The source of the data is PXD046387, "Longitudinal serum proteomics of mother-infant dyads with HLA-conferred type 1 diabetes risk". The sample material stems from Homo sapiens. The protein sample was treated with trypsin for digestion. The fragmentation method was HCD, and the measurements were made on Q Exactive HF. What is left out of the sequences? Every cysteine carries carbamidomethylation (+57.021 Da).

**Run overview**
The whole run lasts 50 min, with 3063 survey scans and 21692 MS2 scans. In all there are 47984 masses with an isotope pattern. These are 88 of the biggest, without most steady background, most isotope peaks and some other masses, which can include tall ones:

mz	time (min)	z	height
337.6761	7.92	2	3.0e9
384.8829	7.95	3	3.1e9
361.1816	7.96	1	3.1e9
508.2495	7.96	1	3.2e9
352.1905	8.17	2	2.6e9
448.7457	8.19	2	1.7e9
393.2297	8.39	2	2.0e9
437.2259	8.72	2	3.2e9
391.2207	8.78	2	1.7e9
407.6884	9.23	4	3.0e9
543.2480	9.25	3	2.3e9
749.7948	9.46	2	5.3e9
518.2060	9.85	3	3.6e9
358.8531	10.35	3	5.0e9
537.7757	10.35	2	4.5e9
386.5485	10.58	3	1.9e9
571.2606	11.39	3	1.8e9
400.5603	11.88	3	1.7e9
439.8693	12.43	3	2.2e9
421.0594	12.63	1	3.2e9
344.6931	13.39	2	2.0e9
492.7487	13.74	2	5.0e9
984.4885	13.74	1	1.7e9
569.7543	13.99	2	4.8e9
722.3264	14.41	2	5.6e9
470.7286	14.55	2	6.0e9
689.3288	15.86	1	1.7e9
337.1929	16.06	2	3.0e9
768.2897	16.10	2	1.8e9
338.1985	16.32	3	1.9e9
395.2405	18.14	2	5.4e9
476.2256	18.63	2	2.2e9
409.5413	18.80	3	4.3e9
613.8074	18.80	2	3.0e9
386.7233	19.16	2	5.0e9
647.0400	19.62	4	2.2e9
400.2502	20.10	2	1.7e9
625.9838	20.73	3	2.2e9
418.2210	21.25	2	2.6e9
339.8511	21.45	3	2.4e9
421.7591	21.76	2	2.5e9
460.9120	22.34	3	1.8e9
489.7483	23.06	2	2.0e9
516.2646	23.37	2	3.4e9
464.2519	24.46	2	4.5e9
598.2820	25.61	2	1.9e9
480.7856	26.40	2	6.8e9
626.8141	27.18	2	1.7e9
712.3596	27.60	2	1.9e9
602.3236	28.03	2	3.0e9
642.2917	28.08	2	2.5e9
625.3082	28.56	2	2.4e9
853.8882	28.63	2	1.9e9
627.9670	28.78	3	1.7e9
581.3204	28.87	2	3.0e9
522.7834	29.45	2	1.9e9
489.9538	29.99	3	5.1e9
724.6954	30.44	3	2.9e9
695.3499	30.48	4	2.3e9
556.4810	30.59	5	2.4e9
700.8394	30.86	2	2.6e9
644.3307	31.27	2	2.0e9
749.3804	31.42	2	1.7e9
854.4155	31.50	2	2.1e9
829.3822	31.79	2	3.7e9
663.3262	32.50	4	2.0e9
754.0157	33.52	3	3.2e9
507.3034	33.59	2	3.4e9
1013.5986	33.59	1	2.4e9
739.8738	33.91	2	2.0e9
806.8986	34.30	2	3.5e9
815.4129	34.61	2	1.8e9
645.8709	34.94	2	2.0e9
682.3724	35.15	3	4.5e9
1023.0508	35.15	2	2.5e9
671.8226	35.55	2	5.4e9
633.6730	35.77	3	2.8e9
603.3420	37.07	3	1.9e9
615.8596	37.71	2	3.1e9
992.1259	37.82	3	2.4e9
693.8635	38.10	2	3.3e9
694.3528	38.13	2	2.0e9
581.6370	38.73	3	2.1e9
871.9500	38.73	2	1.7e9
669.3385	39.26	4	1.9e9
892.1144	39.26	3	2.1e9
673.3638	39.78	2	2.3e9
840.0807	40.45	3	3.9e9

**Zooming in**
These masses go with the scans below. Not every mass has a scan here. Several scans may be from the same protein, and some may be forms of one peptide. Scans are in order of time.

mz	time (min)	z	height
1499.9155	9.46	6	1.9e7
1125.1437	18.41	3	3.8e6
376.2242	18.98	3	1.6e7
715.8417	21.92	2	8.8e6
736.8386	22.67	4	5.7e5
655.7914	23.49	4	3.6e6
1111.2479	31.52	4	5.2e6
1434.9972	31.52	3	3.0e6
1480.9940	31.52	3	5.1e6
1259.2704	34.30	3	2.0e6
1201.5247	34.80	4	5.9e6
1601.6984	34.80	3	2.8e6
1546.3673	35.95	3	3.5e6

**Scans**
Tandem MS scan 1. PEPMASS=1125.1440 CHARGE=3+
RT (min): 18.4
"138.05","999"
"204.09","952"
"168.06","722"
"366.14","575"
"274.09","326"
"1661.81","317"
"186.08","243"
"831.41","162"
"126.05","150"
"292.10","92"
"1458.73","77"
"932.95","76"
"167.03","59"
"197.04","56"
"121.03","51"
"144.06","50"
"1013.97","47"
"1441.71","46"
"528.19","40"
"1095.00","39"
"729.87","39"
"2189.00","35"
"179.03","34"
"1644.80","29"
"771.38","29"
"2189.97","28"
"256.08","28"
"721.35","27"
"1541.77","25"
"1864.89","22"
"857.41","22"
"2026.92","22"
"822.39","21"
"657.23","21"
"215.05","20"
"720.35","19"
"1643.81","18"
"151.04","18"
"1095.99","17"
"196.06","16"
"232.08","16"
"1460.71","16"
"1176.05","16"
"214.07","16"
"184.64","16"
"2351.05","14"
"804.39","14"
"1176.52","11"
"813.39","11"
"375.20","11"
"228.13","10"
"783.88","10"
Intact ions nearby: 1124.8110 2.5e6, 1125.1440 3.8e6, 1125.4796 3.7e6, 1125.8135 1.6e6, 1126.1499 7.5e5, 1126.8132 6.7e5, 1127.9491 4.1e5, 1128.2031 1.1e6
Proposed peptides: not identified

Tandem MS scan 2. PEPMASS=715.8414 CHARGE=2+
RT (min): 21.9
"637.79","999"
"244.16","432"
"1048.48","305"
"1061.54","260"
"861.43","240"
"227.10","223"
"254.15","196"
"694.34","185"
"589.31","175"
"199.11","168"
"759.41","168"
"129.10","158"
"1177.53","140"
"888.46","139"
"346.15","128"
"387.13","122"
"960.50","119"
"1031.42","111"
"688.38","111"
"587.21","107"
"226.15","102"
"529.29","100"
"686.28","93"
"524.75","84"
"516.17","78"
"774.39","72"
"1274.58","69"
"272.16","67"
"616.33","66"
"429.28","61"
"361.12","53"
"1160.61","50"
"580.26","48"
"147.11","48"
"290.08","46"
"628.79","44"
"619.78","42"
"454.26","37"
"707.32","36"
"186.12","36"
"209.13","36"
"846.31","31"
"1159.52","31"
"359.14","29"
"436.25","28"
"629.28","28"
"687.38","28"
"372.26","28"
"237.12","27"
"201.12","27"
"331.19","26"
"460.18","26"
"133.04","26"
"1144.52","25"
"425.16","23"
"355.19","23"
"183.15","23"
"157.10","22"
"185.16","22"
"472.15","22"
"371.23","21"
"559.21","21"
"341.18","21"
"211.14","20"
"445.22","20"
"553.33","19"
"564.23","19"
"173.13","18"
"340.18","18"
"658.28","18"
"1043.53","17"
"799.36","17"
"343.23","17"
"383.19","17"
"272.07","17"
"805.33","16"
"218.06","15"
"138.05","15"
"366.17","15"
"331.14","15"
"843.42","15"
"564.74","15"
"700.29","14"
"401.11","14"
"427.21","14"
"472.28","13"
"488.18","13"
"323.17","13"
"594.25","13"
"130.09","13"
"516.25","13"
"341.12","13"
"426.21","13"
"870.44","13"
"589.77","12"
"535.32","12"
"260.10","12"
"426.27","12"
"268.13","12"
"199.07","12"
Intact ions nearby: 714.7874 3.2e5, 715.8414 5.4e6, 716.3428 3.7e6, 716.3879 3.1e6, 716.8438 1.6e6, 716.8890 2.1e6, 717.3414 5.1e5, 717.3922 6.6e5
Proposed peptides:
* (+43.01)-LPECEAVCGKPK - 80%
Source protein: Haptoglobin (HP, P00738) (or a close relative), if the peptide is right
Fragment ions: 637.79 -> y11^2 | 244.16 -> y2 | 1048.48 -> y9 | 227.10 -> internal-PE | 254.15 -> b2 | 589.31 -> y5 | 199.11 -> internal-PE-CO | 759.41 -> y7 | 129.10 -> a1 | 1177.53 -> y10 | 888.46 -> y8 | 346.15 -> internal-CGK | 387.13 -> internal-PEC | 688.38 -> y6 | 587.21 -> internal-PECEA | 226.15 -> a2 | 686.28 -> internal-PECEAV | 524.75 -> y9^2 | 516.17 -> internal-PECE | 1274.58 -> y11 | 429.28 -> y4 | 361.12 -> internal-CEA | 580.26 -> y10-H2O^2 | 147.11 -> y1 | 290.08 -> internal-EC | 628.79 -> y11-H2O^2 | 707.32 -> p-NH3^2 | 186.12 -> internal-GK | 1159.52 -> y10-H2O | 629.28 -> y11-NH3^2 | 372.26 -> y3 | 460.18 -> internal-CEAV | 133.04 -> C(cam) immonium | 355.19 -> a3 | 157.10 -> b1 | 445.22 -> internal-VCGK | 383.19 -> b3 | 272.07 -> internal-EC-H2O | 218.06 -> internal-CG | 331.14 -> internal-AVC | 594.25 -> b10^2 | 130.09 -> y1-NH3 | 870.44 -> y8-H2O | 260.10 -> internal-VC

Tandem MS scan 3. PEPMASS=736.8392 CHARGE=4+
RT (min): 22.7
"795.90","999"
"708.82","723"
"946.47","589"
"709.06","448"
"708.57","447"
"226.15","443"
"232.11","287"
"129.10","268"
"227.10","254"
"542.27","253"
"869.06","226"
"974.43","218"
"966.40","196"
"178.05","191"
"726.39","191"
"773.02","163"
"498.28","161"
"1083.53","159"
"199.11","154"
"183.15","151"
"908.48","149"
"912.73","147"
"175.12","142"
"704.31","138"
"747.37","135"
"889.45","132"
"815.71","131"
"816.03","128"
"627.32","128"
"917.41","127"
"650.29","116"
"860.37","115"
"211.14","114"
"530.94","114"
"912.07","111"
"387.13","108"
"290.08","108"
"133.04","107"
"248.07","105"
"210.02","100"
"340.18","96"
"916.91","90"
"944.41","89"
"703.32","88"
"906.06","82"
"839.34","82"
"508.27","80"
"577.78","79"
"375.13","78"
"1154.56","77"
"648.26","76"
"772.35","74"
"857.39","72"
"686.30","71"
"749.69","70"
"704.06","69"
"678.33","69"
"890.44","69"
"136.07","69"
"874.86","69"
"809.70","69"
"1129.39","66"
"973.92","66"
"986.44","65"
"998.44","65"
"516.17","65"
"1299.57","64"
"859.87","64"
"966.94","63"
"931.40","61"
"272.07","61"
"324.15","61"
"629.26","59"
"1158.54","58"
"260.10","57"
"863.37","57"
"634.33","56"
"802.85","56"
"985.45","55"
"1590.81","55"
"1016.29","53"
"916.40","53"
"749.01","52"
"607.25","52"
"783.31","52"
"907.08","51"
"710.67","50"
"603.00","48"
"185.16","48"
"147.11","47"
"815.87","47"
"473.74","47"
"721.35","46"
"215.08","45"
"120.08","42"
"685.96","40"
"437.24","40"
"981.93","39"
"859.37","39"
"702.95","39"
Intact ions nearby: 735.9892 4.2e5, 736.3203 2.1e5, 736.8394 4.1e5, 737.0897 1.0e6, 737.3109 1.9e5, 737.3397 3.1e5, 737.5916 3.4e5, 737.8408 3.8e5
Proposed peptides:
* LPECEAD(-18.01)DGCPKPPEIAHGYVEHSVR - 45%
* LPECEADD(-18.01)GCPKPPEIAHGYVEHSVR - 45%
The fragments leave the site open.
Source protein: Haptoglobin (HP, P00738)
Fragment ions, assuming the first: 795.90 -> y14^2 | 708.82 -> y25^4 13C | 946.47 -> y8 | 709.06 -> y25^4 13C2 | 708.57 -> y25^4 | 542.27 -> y9^2 | 869.06 -> y23^3 | 726.39 -> y6 | 498.28 -> y4 | 1083.53 -> y9 | 183.15 -> a2 | 908.48 -> y16^2 | 175.12 -> y1 | 747.37 -> y13^2 | 889.45 -> y7 | 815.71 -> y22^3 | 627.32 -> y5 | 211.14 -> b2 | 530.94 -> y14^3 | 912.07 -> y24^3 | 387.13 -> internal-PEC | 133.04 -> C(cam) immonium | 340.18 -> b3 | 944.41 -> y25^3 | 839.34 -> b15^2 | 577.78 -> y10^2 | 1154.56 -> y10 | 678.33 -> y18^3 | 136.07 -> Y immonium | 1129.39 -> b10 | 516.17 -> internal-PECE | 931.40 -> b17^2 | 324.15 -> internal-PPE | 629.26 -> b5 | 1158.54 -> y21^2 | 634.33 -> y11^2 | 1590.81 -> y14 | 749.01 -> y20^3 | 473.74 -> y8^2 | 685.96 -> b19^3 | 437.24 -> internal-PPEI

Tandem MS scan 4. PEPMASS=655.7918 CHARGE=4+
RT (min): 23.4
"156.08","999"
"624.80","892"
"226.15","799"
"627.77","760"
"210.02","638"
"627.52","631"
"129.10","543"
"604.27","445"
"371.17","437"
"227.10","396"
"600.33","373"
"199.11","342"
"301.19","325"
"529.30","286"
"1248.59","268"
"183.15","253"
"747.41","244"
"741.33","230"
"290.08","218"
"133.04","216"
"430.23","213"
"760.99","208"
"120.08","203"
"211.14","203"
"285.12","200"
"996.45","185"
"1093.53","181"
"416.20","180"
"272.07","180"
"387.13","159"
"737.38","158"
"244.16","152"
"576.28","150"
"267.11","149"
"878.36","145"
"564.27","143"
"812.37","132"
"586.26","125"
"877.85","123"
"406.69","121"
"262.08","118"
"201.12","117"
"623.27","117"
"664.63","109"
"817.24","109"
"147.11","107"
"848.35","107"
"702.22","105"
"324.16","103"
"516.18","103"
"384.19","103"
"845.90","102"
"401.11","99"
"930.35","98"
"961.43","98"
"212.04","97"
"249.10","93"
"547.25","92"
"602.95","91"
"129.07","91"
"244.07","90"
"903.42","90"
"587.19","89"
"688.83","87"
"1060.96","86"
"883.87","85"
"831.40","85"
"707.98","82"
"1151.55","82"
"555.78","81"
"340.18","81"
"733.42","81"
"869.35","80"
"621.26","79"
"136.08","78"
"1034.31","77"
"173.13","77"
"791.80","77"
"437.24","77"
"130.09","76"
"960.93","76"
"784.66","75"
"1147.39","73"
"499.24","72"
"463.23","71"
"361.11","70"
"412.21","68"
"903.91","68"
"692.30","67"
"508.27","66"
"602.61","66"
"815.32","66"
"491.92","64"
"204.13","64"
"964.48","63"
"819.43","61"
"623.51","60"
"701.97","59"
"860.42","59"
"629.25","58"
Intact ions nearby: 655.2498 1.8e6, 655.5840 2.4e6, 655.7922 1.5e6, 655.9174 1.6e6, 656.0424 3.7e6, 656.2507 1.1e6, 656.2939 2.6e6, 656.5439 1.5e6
Proposed peptides:
* LPECEADDGCPKPPEIAHGYVEH - 99%
Source protein: Haptoglobin (HP, P00738)
Fragment ions: 156.08 -> y1 | 624.80 -> y11^2 | 627.77 -> y22^4 13C | 627.52 -> y22^4 | 604.27 -> y5 | 371.17 -> y6^2 | 1248.59 -> y11 | 183.15 -> a2 | 741.33 -> y6 | 133.04 -> C(cam) immonium | 760.99 -> y20^3 | 211.14 -> b2 | 285.12 -> y2 | 996.45 -> y18^2 | 387.13 -> internal-PEC | 737.38 -> y13^2 | 576.28 -> y10^2 | 267.11 -> y2-H2O | 564.27 -> y15^3 | 812.37 -> y7 | 586.26 -> y5-H2O | 406.69 -> y7^2 | 664.63 -> y18^3 | 848.35 -> b15^2 | 324.16 -> internal-PPE | 516.18 -> internal-PECE | 384.19 -> y3 | 845.90 -> y15^2 | 930.35 -> b8 | 961.43 -> y17^2 13C | 547.25 -> y4 | 903.42 -> y16^2 | 1060.96 -> y19^2 | 1151.55 -> y10 | 340.18 -> b3 | 136.08 -> Y immonium | 437.24 -> internal-PPEI | 960.93 -> y17^2 | 1147.39 -> b10 | 463.23 -> y8^2 | 361.11 -> internal-CEA | 508.27 -> internal-PPEIA | 602.61 -> y16^3 | 815.32 -> b7 | 491.92 -> y13^3 | 629.25 -> b5

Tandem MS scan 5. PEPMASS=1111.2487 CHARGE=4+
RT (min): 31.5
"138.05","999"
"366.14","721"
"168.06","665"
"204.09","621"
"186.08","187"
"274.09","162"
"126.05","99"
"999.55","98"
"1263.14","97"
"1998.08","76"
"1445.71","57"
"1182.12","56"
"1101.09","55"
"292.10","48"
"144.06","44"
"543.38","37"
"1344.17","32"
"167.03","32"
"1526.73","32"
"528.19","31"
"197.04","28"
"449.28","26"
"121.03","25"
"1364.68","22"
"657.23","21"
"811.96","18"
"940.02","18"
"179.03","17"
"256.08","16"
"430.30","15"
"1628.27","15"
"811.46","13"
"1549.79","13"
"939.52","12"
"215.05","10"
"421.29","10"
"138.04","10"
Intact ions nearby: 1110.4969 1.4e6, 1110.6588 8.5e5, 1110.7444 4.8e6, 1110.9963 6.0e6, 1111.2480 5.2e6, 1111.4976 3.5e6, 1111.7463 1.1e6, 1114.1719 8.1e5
Proposed peptides:
* VVLHPNYSQVDIGLIK with an N-glycan of about 2645 Da, composition not settled, taking the precursor as the M+2 isotope peak - 90%
Source protein: Haptoglobin (HP, P00738)
Fragment ions: 138.05 -> ox HexNAc fragment | 366.14 -> ox HexHexNAc | 168.06 -> ox HexNAc-2H2O | 204.09 -> ox HexNAc | 186.08 -> ox HexNAc-H2O | 999.55 -> Y1^2 | 1263.14 -> Y4^2 | 1998.08 -> Y1 | 1182.12 -> Y3^2 | 1101.09 -> Y2^2 | 144.06 -> ox HexNAc fragment | 543.38 -> y5 | 1344.17 -> Y5^2 | 528.19 -> ox Hex2HexNAc | 449.28 -> b4 | 430.30 -> y4

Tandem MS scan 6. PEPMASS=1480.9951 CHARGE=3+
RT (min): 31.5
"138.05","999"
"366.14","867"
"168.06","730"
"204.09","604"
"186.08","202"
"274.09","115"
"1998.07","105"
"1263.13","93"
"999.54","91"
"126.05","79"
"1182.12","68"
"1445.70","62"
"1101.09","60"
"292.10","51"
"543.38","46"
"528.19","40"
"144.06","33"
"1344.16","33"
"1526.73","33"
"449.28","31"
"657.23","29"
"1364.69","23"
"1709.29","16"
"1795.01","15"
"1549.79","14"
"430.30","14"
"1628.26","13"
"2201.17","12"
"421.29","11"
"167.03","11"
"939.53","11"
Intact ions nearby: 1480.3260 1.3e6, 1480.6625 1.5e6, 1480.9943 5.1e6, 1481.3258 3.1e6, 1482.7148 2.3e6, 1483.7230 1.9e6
Proposed peptides:
* VVLHPN(+2643.94)YSQVDIGLIK with an M+2 precursor - 90%
Source protein: Haptoglobin (HP, P00738)
Fragment ions: 138.05 -> ox HexNAc fragment | 366.14 -> ox HexHexNAc | 168.06 -> ox HexNAc-2H2O | 204.09 -> ox HexNAc | 186.08 -> ox HexNAc-H2O | 274.09 -> ox NeuAc-H2O | 1998.07 -> Y1 | 1263.13 -> Y4^2 | 999.54 -> Y1^2 | 1182.12 -> Y3^2 | 1101.09 -> Y2^2 | 292.10 -> ox NeuAc | 543.38 -> y5 | 528.19 -> ox Hex2HexNAc | 144.06 -> ox HexNAc fragment | 1344.16 -> Y5^2 | 449.28 -> b4 | 657.23 -> ox HexHexNAcNeuAc | 1795.01 -> Y0 | 430.30 -> y4 | 2201.17 -> Y2

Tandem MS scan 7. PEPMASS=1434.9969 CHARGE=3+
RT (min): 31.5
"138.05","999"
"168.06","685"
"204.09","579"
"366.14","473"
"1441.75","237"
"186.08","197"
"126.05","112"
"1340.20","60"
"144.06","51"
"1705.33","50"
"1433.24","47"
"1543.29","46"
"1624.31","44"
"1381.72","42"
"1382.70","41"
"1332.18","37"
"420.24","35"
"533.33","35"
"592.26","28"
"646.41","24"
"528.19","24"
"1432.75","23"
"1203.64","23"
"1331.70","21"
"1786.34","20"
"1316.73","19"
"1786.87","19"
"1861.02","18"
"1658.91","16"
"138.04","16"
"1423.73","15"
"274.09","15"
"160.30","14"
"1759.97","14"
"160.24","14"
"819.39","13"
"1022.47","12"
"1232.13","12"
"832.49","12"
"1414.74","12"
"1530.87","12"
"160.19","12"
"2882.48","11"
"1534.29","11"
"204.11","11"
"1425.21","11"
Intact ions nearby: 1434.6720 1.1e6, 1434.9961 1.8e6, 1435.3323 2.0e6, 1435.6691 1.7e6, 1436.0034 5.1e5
Proposed peptides:
* MVSHHN(+1622.58)LTTGATLINEQWLLTTAK with an M+1 precursor - 90%
Source protein: Haptoglobin (HP, P00738) (or a close relative)
Fragment ions: 138.05 -> ox HexNAc fragment | 168.06 -> ox HexNAc-2H2O | 204.09 -> ox HexNAc | 366.14 -> ox HexHexNAc | 1441.75 -> Y1^2 | 186.08 -> ox HexNAc-H2O | 1340.20 -> Y0^2 | 144.06 -> ox HexNAc fragment | 1705.33 -> Y4^2 | 1543.29 -> Y2^2 | 1624.31 -> Y3^2 | 420.24 -> y4 | 533.33 -> y5 | 592.26 -> b5 | 646.41 -> y6 | 528.19 -> ox Hex2HexNAc | 1203.64 -> y10 | 1786.34 -> Y5^2 | 1316.73 -> y11 | 1861.02 -> y17 | 1658.91 -> y15 | 1759.97 -> y16 | 819.39 -> b7 | 832.49 -> y7 | 1530.87 -> y13 | 2882.48 -> Y1

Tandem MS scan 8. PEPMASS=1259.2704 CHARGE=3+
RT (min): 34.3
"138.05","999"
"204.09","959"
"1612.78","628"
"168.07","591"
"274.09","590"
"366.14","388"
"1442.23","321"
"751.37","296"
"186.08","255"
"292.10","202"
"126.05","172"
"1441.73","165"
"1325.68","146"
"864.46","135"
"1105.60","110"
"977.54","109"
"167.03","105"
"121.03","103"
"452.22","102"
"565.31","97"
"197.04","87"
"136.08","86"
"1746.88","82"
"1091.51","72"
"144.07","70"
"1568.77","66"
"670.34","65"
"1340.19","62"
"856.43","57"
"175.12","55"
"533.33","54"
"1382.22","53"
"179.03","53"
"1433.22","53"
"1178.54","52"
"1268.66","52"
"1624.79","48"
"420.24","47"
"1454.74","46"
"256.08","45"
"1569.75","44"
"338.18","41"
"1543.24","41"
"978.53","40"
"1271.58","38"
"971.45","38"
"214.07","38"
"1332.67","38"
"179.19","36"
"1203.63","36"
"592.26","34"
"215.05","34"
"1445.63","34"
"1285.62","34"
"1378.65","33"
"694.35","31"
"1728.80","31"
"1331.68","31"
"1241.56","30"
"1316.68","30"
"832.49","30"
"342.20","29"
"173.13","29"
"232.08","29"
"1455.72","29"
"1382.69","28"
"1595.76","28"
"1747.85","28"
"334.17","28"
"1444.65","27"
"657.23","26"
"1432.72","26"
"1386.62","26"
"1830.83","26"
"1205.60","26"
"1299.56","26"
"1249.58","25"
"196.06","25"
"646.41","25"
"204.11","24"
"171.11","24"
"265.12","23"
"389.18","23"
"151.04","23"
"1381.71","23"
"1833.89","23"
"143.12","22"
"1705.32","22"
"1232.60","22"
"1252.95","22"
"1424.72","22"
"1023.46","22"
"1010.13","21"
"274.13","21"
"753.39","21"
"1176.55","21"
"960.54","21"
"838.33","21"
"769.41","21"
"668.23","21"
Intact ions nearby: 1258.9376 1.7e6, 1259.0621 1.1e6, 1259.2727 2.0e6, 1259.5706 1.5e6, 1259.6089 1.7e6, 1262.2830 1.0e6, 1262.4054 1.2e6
Proposed peptides:
* MVSHHNLTTGATLINEQWLLTTAK with an N-glycan of about 1095 Da, composition not settled, taking the precursor as the M+1 isotope peak - 90%
Source protein: Haptoglobin (HP, P00738) (or a close relative)
Fragment ions: 138.05 -> ox HexNAc fragment | 204.09 -> ox HexNAc | 168.07 -> ox HexNAc-2H2O | 366.14 -> ox HexHexNAc | 1442.23 -> Y1^2 13C | 186.08 -> ox HexNAc-H2O | 1441.73 -> Y1^2 | 144.07 -> ox HexNAc fragment | 1340.19 -> Y0^2 | 533.33 -> y5 | 420.24 -> y4 | 978.53 -> y18-H2O^2 | 1203.63 -> y10 | 592.26 -> b5 | 832.49 -> y7 | 646.41 -> y6 | 1705.32 -> Y4^2 | 960.54 -> y8

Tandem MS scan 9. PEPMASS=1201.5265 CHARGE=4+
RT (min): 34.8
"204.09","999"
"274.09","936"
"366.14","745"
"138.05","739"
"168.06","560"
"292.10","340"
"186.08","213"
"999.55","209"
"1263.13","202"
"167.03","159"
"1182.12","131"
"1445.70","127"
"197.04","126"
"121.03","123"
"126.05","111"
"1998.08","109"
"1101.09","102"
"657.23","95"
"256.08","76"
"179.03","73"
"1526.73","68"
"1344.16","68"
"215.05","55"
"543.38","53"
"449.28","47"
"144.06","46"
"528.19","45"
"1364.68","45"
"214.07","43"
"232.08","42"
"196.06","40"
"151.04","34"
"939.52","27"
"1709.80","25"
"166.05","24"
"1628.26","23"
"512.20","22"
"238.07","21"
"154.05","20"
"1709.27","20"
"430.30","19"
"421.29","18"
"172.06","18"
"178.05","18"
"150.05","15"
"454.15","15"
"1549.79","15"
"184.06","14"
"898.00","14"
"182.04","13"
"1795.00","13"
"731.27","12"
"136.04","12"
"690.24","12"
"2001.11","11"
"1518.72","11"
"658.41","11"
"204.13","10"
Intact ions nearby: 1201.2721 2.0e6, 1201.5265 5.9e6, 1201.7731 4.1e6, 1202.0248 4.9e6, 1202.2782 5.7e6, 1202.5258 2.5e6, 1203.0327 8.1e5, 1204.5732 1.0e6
Proposed peptides:
* VVLHPN(+3007.06)YSQVDIGLIK with an M+1 precursor - 90%
Source protein: Haptoglobin (HP, P00738)
Fragment ions: 204.09 -> ox HexNAc | 274.09 -> ox NeuAc-H2O | 366.14 -> ox HexHexNAc | 138.05 -> ox HexNAc fragment | 168.06 -> ox HexNAc-2H2O | 292.10 -> ox NeuAc | 186.08 -> ox HexNAc-H2O | 999.55 -> Y1^2 | 1263.13 -> Y4^2 | 1182.12 -> Y3^2 | 1998.08 -> Y1 | 1101.09 -> Y2^2 | 657.23 -> ox HexHexNAcNeuAc | 1344.16 -> Y5^2 | 543.38 -> y5 | 449.28 -> b4 | 144.06 -> ox HexNAc fragment | 528.19 -> ox Hex2HexNAc | 512.20 -> ox HexHexNAcFuc | 430.30 -> y4 | 421.29 -> a4 | 898.00 -> Y0^2 | 1795.00 -> Y0 | 658.41 -> y6

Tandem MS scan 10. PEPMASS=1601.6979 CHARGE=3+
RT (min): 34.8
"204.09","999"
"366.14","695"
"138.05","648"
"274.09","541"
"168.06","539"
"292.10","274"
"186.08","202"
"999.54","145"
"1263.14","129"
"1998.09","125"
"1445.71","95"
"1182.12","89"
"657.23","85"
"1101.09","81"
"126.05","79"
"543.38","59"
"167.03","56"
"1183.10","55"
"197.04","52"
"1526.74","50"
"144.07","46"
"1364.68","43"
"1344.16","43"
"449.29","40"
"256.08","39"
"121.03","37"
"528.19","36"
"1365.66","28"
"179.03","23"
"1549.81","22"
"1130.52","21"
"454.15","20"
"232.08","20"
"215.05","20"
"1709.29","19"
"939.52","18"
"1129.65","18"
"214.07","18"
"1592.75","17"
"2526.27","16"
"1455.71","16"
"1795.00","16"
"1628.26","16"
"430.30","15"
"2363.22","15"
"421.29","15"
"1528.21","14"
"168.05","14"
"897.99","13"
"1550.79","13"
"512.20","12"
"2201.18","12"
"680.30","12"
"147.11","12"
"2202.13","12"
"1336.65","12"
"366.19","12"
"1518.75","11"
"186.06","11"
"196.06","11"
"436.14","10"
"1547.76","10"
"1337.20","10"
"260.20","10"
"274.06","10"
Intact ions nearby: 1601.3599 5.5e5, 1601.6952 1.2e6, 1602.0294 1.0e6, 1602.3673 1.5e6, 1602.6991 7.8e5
Proposed peptides:
* VVLHPN(+3007.06)YSQVDIGLIK with an M+1 precursor - 90%
Source protein: Haptoglobin (HP, P00738)
Fragment ions: 204.09 -> ox HexNAc | 366.14 -> ox HexHexNAc | 138.05 -> ox HexNAc fragment | 274.09 -> ox NeuAc-H2O | 168.06 -> ox HexNAc-2H2O | 292.10 -> ox NeuAc | 186.08 -> ox HexNAc-H2O | 999.54 -> Y1^2 | 1263.14 -> Y4^2 | 1998.09 -> Y1 | 1182.12 -> Y3^2 | 657.23 -> ox HexHexNAcNeuAc | 1101.09 -> Y2^2 | 543.38 -> y5 | 144.07 -> ox HexNAc fragment | 1344.16 -> Y5^2 | 449.29 -> b4 | 528.19 -> ox Hex2HexNAc | 1795.00 -> Y0 | 430.30 -> y4 | 2363.22 -> Y3 | 421.29 -> a4 | 512.20 -> ox HexHexNAcFuc | 147.11 -> y1 | 260.20 -> y2

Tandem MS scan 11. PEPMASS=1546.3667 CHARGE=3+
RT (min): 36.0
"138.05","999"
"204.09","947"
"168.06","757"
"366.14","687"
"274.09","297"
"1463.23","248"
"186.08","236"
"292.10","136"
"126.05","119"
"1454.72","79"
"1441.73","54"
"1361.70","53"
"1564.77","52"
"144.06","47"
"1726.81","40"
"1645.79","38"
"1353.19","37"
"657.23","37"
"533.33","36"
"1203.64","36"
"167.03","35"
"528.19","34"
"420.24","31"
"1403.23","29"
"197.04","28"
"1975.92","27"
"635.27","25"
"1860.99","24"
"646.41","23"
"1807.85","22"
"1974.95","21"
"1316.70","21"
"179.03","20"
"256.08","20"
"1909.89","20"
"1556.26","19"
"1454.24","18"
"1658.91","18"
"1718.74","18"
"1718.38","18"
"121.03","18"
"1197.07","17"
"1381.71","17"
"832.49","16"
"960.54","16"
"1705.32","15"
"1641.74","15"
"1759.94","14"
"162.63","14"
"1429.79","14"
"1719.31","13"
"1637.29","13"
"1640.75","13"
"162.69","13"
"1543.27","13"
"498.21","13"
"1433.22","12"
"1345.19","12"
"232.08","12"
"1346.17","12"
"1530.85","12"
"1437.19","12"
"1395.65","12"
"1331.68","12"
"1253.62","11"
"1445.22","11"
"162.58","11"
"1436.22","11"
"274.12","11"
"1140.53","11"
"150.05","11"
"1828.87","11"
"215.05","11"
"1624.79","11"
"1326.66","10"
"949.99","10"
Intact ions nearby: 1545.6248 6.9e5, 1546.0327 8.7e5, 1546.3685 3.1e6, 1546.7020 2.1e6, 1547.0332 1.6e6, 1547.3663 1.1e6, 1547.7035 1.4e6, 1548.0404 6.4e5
Proposed peptides:
* MVSHHNLTTGATLINEQWLLTTAK carrying about 1956 Da of N-glycan of unsettled composition, taking the precursor as the M+2 isotope peak - 90%
Source protein: Haptoglobin (HP, P00738) (or a close relative)
Fragment ions: 138.05 -> ox HexNAc fragment | 204.09 -> ox HexNAc | 168.06 -> ox HexNAc-2H2O | 366.14 -> ox HexHexNAc | 186.08 -> ox HexNAc-H2O | 1441.73 -> Y1^2 | 144.06 -> ox HexNAc fragment | 533.33 -> y5 | 1203.64 -> y10 | 528.19 -> ox Hex2HexNAc | 420.24 -> y4 | 1860.99 -> y17 | 646.41 -> y6 | 1316.70 -> y11 | 1658.91 -> y15 | 832.49 -> y7 | 960.54 -> y8 | 1705.32 -> Y4^2 | 1759.94 -> y16 | 1429.79 -> y12 | 1543.27 -> Y2^2 | 1530.85 -> y13

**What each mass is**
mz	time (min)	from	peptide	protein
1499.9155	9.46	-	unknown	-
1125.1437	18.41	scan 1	unknown	-
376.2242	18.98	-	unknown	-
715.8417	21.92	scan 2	(+43.01)-LPECEAVCGKPK (uncertain)	HP (or a close relative), if the peptide is right
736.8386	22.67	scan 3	LPECEAD(-18.01)DGCPKPPEIAHGYVEHSVR (site uncertain)	HP
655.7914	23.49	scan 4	LPECEADDGCPKPPEIAHGYVEH	HP
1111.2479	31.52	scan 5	VVLHPNYSQVDIGLIK with an N-glycan of about 2645 Da, composition not settled, taking the precursor as the M+2 isotope peak	HP
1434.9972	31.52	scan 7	MVSHHN(+1622.58)LTTGATLINEQWLLTTAK with an M+1 precursor	HP (or a close relative)
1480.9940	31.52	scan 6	VVLHPN(+2643.94)YSQVDIGLIK with an M+2 precursor	HP
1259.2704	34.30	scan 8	MVSHHNLTTGATLINEQWLLTTAK with an N-glycan of about 1095 Da, composition not settled, taking the precursor as the M+1 isotope peak	HP (or a close relative)
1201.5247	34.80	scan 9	VVLHPN(+3007.06)YSQVDIGLIK with an M+1 precursor	HP
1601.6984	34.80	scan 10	VVLHPN(+3007.06)YSQVDIGLIK with an M+1 precursor	HP
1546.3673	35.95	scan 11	MVSHHNLTTGATLINEQWLLTTAK with an N-glycan of about 1956 Da, composition not settled, taking the precursor as the M+2 isotope peak	HP (or a close relative)

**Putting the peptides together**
- Scans 3, 4, 5, 6, 7, 8, 9, 10 and 11: 4 peptides of Haptoglobin (HP, P00738). These scans cover residues 83-108, 179-202 and 236-251 of its 406 residues. 1 of the peptides could also come from a close relative. Scan 2 may belong here too.